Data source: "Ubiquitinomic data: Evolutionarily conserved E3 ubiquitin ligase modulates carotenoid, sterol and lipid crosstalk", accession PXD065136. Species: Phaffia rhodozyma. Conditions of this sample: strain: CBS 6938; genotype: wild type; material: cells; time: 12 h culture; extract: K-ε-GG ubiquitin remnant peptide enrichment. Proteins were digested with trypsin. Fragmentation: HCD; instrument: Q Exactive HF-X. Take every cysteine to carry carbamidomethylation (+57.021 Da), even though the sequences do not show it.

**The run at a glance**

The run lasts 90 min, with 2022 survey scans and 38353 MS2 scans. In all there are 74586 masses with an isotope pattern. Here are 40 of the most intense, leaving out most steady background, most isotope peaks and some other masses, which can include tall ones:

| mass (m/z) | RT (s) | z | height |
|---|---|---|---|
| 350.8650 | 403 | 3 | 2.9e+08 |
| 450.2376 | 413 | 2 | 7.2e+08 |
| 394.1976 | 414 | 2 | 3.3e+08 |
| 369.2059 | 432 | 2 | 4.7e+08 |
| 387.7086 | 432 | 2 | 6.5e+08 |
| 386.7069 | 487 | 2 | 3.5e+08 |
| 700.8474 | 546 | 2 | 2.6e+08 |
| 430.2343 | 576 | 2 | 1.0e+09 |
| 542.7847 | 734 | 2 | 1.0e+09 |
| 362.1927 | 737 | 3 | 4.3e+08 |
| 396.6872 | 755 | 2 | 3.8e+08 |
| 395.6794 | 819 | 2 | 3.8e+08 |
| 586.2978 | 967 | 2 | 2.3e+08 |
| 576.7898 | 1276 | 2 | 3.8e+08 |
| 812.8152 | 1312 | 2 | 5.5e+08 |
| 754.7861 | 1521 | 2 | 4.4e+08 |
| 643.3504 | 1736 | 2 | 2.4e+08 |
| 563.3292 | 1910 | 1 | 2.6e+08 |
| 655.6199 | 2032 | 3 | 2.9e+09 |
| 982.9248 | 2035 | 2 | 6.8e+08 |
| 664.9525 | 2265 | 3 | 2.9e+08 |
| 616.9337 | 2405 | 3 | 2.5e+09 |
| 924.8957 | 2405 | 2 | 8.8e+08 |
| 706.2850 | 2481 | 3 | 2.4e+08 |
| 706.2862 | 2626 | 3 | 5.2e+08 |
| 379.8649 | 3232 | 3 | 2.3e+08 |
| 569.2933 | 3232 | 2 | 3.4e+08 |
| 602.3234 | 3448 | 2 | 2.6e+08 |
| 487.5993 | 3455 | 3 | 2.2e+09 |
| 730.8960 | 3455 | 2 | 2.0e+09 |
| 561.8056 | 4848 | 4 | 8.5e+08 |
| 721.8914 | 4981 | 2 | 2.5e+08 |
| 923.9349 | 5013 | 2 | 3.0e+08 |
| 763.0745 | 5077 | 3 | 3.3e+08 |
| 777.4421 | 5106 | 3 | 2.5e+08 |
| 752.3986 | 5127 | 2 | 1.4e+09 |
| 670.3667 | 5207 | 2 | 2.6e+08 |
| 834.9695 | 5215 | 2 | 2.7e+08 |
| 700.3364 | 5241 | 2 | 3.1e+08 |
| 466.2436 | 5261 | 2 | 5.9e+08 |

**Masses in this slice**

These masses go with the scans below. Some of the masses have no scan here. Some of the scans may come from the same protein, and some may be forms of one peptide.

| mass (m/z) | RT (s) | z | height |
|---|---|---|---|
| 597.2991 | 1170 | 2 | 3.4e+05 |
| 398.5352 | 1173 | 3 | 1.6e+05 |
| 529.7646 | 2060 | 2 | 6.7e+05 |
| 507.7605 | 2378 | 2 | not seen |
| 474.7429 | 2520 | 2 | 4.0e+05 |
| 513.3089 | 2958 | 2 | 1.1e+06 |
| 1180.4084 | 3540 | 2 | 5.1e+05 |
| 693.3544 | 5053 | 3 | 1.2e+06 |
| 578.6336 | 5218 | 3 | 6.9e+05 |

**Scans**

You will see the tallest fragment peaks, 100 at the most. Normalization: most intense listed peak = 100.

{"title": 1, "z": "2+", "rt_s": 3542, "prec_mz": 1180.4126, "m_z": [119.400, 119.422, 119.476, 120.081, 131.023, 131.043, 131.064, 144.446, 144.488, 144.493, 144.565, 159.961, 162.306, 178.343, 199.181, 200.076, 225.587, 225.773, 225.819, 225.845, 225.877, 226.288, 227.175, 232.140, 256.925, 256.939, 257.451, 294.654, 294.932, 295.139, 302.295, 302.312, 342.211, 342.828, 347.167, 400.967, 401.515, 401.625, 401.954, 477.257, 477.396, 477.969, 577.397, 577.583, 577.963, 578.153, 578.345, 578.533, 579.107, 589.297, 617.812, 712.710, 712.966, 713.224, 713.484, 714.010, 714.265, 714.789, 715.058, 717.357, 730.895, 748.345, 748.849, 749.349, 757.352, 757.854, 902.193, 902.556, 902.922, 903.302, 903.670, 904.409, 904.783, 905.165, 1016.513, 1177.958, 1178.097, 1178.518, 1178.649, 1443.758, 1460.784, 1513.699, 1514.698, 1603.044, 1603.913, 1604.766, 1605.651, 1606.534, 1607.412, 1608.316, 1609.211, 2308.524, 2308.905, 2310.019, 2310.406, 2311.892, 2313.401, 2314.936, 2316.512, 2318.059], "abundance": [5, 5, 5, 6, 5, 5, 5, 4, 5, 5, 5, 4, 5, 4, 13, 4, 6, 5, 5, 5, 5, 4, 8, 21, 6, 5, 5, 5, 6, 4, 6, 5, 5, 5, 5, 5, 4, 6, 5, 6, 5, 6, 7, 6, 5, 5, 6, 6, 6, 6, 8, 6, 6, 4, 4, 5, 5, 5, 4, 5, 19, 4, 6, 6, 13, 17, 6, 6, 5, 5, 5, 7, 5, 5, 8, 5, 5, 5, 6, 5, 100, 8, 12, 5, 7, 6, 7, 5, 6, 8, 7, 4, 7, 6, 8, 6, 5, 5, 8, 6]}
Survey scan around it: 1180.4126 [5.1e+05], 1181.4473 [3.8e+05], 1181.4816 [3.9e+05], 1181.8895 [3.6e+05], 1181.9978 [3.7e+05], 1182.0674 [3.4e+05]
First choice: unknown

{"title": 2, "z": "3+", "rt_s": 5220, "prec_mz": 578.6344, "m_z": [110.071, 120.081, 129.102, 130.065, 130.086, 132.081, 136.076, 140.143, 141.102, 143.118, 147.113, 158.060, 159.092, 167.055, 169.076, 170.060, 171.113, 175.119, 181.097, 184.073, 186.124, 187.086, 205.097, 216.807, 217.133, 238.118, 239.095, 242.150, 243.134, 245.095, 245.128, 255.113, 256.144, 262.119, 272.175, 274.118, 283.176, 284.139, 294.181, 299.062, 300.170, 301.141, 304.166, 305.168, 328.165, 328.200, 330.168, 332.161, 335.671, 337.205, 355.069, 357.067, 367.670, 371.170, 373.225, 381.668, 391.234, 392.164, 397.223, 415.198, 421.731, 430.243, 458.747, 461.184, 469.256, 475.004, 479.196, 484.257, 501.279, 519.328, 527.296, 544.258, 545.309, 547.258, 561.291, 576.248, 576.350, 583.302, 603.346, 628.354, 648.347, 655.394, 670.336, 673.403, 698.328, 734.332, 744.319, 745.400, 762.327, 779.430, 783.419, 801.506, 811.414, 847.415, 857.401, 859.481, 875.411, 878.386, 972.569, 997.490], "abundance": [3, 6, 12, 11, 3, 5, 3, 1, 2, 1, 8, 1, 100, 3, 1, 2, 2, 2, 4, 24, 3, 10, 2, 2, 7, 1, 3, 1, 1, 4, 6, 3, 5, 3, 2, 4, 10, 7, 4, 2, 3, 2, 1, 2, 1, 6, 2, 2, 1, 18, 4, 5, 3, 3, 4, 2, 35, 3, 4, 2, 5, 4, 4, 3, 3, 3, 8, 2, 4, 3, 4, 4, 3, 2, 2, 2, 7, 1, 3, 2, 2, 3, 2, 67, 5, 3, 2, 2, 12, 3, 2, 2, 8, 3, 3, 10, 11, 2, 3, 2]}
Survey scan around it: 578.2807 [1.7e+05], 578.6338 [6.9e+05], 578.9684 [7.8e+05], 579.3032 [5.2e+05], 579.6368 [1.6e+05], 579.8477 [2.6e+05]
First choice: M(ox)PFSPWLWPGKPFK, high, 99%
Ion assignments: [(147.113, "y1"), (294.181, "y2"), (391.234, "y3"), (519.328, "y4"), (576.350, "y5"), (673.403, "y6"), (337.205, "y6^2"), (859.481, "y7"), (430.243, "y7^2"), (972.569, "y8"), (628.354, "y10^2"), (745.400, "y12^2"), (245.095, "b2"), (392.164, "b3"), (479.196, "b4"), (576.248, "b5"), (762.327, "b6"), (875.411, "b7"), (129.102, "y1-H2O"), (130.086, "y1-NH3"), (373.225, "y3-H2O"), (421.731, "y7-NH3^2"), (181.097, "b2-CH4SO"), (328.165, "b3-CH4SO"), (415.198, "b4-CH4SO"), (461.184, "b4-H2O"), (698.328, "b6-CH4SO"), (744.319, "b6-H2O"), (811.414, "b7-CH4SO"), (857.401, "b7-H2O"), (997.490, "b8-CH4SO"), (734.332, "a6"), (847.415, "a7"), (186.124, "internal GK"), (217.133, "internal PF-CO"), (245.128, "internal PF"), (256.144, "internal PW-CO"), (272.175, "internal WL-CO"), (283.176, "internal PGK"), (284.139, "internal PW"), (300.170, "internal WL"), (332.161, "internal PFS"), (371.170, "internal SPW"), (397.223, "internal PWL"), (469.256, "internal WPGK"), (484.257, "internal SPWL"), (527.296, "internal PGKPF"), (583.302, "internal PWLW"), (120.081, "Imm-F"), (159.092, "Imm-W")]

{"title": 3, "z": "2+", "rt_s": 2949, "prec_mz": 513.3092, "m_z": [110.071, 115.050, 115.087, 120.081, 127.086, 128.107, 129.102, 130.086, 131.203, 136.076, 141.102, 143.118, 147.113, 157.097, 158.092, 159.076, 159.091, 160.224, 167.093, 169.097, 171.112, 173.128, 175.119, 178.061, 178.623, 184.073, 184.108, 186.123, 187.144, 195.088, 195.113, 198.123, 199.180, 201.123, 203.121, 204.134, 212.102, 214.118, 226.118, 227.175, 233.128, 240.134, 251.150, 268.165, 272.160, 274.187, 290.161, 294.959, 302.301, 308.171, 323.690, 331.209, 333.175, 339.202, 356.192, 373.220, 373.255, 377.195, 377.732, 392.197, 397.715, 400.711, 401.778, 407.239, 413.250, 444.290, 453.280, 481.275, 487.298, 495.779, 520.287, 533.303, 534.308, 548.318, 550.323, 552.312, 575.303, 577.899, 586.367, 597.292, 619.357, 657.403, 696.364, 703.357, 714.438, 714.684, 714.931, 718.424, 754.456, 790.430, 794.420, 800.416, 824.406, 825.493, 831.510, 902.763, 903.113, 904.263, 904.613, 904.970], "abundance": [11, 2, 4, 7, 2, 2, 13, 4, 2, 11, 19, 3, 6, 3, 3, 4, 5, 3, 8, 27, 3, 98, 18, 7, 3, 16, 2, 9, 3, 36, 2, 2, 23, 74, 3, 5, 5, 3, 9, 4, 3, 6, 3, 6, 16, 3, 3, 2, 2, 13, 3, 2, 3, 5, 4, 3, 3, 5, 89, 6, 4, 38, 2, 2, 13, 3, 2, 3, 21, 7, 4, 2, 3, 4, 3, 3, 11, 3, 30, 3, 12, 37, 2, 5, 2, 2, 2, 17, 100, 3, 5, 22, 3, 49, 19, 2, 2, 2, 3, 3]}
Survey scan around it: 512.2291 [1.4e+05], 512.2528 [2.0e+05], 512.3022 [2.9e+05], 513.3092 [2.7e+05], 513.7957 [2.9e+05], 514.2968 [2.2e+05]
First choice: SIAPAVNVVR, high, 99%
Ion assignments: [(175.119, "y1"), (274.187, "y2"), (373.255, "y3"), (487.298, "y4"), (586.367, "y5"), (657.403, "y6"), (754.456, "y7"), (377.732, "y7^2"), (825.493, "y8"), (413.250, "y8^2"), (201.123, "b2"), (272.160, "b3"), (158.092, "y1-NH3"), (173.128, "a2"), (141.102, "internal AP-CO"), (143.118, "internal AV-CO"), (169.097, "internal AP"), (171.112, "internal AV"), (186.123, "internal VN-CO"), (214.118, "internal VN"), (240.134, "internal APA"), (268.165, "internal PAV"), (339.202, "internal APAV"), (481.275, "internal PAVNV")]
Probably co-isolated: LIPQIEEGK, charge 2, m/z 513.79; its peaks: y1 147.113, y2 204.134, b2 227.175, y3 333.175, y5 575.303, y6 703.357, y7 800.416

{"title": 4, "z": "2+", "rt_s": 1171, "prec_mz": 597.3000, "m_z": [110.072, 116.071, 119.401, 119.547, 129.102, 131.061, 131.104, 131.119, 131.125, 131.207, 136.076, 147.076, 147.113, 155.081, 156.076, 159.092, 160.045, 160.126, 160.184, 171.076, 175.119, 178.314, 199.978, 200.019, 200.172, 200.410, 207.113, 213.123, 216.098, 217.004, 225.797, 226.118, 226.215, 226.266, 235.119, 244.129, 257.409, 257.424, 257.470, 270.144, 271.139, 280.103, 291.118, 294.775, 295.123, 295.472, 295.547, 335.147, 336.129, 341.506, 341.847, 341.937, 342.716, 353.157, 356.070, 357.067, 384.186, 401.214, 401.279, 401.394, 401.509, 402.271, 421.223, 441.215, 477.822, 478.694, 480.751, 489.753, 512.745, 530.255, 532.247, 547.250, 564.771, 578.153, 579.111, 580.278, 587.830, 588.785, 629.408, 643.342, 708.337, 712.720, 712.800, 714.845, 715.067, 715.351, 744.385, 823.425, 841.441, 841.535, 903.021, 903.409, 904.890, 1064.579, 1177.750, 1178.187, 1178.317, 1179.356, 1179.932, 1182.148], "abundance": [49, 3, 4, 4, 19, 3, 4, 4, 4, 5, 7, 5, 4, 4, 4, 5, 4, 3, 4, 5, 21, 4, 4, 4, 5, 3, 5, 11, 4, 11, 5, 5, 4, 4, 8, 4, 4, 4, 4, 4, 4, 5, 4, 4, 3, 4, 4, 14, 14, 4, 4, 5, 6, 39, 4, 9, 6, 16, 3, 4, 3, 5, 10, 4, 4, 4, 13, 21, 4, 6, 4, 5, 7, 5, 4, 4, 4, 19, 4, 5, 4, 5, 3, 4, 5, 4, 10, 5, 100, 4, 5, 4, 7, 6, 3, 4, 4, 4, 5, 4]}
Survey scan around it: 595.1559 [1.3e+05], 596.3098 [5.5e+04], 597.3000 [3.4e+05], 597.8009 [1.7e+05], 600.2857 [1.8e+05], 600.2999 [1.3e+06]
First choice: TNHPTLEPER, high, 99%
Ion assignments: [(175.119, "y1"), (401.214, "y3"), (530.255, "y4"), (643.342, "y5"), (744.385, "y6"), (841.441, "y7"), (421.223, "y7^2"), (489.753, "y8^2"), (216.098, "b2"), (353.157, "b3"), (384.186, "y3-NH3"), (823.425, "y7-H2O"), (480.751, "y8-H2O^2"), (335.147, "b3-H2O"), (336.129, "b3-NH3"), (588.785, "parent-NH3^2"), (235.119, "internal HP"), (110.072, "Imm-H")]

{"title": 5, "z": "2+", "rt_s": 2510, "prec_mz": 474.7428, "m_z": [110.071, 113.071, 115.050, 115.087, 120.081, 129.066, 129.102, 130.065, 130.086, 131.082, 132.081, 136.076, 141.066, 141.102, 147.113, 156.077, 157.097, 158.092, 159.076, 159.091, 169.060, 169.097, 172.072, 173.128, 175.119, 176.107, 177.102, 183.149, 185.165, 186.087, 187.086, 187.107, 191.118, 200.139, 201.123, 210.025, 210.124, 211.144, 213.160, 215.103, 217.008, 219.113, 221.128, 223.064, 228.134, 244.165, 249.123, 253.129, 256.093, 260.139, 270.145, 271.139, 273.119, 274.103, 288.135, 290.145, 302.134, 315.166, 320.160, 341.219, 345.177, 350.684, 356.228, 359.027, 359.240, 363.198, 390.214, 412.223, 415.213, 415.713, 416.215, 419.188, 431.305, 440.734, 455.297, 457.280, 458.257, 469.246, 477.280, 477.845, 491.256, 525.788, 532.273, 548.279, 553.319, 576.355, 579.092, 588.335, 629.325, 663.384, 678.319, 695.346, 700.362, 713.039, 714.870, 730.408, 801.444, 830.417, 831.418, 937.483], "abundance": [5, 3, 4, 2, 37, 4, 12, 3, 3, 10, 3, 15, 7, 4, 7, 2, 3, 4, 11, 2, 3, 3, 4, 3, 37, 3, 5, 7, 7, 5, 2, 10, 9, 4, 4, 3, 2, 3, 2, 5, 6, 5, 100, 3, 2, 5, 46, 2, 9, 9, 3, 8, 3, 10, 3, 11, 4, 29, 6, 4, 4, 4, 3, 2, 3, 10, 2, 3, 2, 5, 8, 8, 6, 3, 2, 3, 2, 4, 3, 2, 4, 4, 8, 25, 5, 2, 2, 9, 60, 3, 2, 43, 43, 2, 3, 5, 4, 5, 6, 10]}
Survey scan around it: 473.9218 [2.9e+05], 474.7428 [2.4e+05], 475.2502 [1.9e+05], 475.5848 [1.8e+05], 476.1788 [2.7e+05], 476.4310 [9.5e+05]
First choice: TFAPIEDR, high, 99%
Ion assignments: [(175.119, "y1"), (290.145, "y2"), (419.188, "y3"), (532.273, "y4"), (629.325, "y5"), (315.166, "y5^2"), (700.362, "y6"), (350.684, "y6^2"), (249.123, "b2"), (320.160, "b3"), (158.092, "y1-NH3"), (273.119, "y2-NH3"), (415.213, "y7-H2O^2"), (221.128, "a2"), (141.102, "internal AP-CO"), (169.097, "internal AP"), (183.149, "internal PI-CO"), (191.118, "internal FA-CO"), (211.144, "internal PI"), (219.113, "internal FA"), (120.081, "Imm-F")]

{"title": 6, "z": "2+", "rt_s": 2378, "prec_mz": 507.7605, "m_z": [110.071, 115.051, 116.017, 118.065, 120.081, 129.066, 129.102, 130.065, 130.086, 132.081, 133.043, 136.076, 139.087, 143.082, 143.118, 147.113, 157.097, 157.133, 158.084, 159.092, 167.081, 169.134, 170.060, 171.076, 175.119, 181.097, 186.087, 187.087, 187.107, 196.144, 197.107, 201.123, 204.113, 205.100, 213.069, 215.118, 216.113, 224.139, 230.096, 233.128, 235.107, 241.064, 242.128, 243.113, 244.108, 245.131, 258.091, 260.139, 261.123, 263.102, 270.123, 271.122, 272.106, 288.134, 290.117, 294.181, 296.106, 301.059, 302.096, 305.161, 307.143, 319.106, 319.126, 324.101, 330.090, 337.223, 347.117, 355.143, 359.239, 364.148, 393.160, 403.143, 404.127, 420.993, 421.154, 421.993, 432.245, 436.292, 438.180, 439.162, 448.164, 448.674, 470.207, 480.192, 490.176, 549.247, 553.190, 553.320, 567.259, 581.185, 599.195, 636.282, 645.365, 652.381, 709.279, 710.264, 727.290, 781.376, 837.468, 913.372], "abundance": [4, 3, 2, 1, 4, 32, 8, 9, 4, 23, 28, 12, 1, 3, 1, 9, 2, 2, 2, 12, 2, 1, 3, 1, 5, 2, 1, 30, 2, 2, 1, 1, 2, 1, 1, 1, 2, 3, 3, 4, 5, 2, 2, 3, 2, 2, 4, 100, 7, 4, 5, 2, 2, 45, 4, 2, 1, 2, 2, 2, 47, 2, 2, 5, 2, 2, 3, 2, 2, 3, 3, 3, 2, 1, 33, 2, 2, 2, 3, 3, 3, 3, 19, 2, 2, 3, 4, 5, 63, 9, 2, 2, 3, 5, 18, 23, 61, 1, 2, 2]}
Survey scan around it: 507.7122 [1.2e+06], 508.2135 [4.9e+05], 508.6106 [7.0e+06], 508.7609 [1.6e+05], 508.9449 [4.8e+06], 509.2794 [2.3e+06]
First choice: unknown

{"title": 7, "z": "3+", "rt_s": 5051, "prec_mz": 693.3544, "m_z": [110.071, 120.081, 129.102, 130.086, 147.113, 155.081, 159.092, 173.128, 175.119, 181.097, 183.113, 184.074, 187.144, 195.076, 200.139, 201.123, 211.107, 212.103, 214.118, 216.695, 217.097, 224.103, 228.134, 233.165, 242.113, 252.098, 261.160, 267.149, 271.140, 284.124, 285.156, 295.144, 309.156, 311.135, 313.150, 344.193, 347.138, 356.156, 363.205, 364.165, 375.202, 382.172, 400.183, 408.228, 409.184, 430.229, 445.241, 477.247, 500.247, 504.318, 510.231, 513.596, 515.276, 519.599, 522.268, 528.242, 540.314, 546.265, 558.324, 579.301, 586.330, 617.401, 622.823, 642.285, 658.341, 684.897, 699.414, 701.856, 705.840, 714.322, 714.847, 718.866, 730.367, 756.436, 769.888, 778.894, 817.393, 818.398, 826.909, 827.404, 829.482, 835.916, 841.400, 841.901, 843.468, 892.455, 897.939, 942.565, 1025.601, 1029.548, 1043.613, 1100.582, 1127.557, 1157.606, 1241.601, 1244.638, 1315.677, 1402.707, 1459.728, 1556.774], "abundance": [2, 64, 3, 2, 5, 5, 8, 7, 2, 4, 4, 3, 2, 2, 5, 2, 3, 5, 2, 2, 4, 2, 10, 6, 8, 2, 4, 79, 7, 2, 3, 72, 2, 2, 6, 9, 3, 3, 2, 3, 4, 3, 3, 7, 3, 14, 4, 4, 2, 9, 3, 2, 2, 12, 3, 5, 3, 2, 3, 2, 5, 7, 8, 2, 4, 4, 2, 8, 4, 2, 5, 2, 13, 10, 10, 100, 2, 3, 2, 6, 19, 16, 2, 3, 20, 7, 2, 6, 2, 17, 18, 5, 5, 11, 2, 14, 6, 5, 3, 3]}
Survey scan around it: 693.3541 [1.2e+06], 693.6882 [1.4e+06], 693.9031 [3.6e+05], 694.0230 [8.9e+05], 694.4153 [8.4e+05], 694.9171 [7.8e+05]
First choice: FFINPGSASGAWSGLRPGEK, high, 99%
Ion assignments: [(147.113, "y1"), (430.229, "y4"), (586.330, "y5"), (699.414, "y6"), (756.436, "y7"), (843.468, "y8"), (1029.548, "y9"), (515.276, "y9^2"), (1100.582, "y10"), (1157.606, "y11"), (579.301, "y11^2"), (1244.638, "y12"), (622.823, "y12^2"), (1315.677, "y13"), (658.341, "y13^2"), (1402.707, "y14"), (701.856, "y14^2"), (1459.728, "y15"), (730.367, "y15^2"), (1556.774, "y16"), (778.894, "y16^2"), (835.916, "y17^2"), (892.455, "y18^2"), (295.144, "b2"), (408.228, "b3"), (522.268, "b4"), (129.102, "y1-H2O"), (130.086, "y1-NH3"), (285.156, "y5-NH3^2"), (769.888, "y16-H2O^2"), (826.909, "y17-H2O^2"), (827.404, "y17-NH3^2"), (817.393, "b8-NH3"), (267.149, "a2"), (155.081, "internal PG"), (200.139, "internal IN-CO"), (212.103, "internal NP"), (224.103, "internal PGS-H2O"), (228.134, "internal IN"), (233.165, "internal FI-CO"), (242.113, "internal PGS"), (261.160, "internal FI"), (284.124, "internal PGE"), (313.150, "internal PGSA"), (356.156, "internal NPGS"), (375.202, "internal FIN"), (400.183, "internal PGSAS"), (120.081, "Imm-F"), (159.092, "Imm-W")]

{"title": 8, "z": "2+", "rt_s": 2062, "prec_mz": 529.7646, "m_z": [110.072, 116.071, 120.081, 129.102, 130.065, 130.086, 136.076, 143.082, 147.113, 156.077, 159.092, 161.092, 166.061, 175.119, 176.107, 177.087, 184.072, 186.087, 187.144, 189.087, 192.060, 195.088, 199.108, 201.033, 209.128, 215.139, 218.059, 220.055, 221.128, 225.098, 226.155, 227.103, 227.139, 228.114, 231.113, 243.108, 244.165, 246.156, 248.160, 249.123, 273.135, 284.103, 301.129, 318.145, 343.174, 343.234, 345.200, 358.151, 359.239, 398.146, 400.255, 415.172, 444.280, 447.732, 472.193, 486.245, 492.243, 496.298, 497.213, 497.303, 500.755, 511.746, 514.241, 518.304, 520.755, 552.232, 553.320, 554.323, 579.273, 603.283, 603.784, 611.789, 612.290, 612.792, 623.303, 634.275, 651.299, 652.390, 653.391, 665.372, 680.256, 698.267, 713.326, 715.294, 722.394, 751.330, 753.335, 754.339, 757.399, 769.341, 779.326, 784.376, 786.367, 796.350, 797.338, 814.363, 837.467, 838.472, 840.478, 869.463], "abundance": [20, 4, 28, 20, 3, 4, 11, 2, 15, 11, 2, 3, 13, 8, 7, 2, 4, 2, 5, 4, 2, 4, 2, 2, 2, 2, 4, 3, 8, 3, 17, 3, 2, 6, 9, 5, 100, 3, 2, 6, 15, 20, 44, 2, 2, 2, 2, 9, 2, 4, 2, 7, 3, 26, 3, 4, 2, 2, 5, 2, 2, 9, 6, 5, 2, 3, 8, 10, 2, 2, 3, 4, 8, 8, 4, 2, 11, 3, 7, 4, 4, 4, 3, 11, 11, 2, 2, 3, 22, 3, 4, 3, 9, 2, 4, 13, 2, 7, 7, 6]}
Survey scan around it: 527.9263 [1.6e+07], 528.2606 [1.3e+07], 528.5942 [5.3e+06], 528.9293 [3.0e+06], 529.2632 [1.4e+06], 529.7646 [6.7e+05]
First choice: YHGNWGVPK isolated at M+1, high, 99%
Ion assignments: [(147.113, "y1"), (244.165, "y2"), (343.234, "y3"), (400.255, "y4"), (757.399, "y7"), (447.732, "y8^2"), (301.129, "b2"), (358.151, "b3"), (472.193, "b4"), (715.294, "b6"), (814.363, "b7"), (129.102, "y1-H2O"), (130.086, "y1-NH3"), (226.155, "y2-H2O"), (227.139, "y2-NH3"), (698.267, "b6-NH3"), (796.350, "b7-H2O"), (797.338, "b7-NH3"), (273.135, "a2"), (786.367, "a7"), (520.755, "parent-NH3^2"), (195.088, "internal HG"), (343.174, "internal WGV"), (415.172, "internal GNWG"), (110.072, "Imm-H"), (136.076, "Imm-Y"), (159.092, "Imm-W")]

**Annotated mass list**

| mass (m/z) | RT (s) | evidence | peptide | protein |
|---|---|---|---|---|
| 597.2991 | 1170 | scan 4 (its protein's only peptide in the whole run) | TNHPTLEPER | Polynucleotide kinase 3' phosphatase (A0A0F7SN61) (rests on one peptide) |
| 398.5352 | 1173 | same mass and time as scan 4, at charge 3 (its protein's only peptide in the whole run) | TNHPTLEPER | Polynucleotide kinase 3' phosphatase (A0A0F7SN61) (rests on one peptide) |
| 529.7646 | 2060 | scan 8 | YHGNWGVPK isolated at M+1 | Ribosomal protein l2 (A0A0F7SVE6) |
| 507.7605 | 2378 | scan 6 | unlabelled | - |
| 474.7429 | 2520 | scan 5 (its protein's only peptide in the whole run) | TFAPIEDR | Nitroreductase-like (A0A0F7STM9) (rests on one peptide) |
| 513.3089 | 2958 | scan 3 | SIAPAVNVVR | Vacuolar protein sorting-associated protein 29 (A0A0F7SIG6) |
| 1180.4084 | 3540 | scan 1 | unlabelled | - |
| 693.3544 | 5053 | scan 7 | FFINPGSASGAWSGLRPGEK | Vacuolar protein sorting-associated protein 29 (A0A0F7SIG6) |
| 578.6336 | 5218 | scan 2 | M(ox)PFSPWLWPGKPFK | Ribosomal protein l2 (A0A0F7SVE6) |

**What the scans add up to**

- Scans 2 and 8: 2 peptides of Ribosomal protein l2 (A0A0F7SVE6, Phaffia rhodozyma). These scans cover residues 126-134 and 143-156 of its 566 residues.
- Scans 3 and 7: 2 peptides of Vacuolar protein sorting-associated protein 29 (A0A0F7SIG6, Phaffia rhodozyma). These scans cover residues 72-81 and 150-169 of its 230 residues.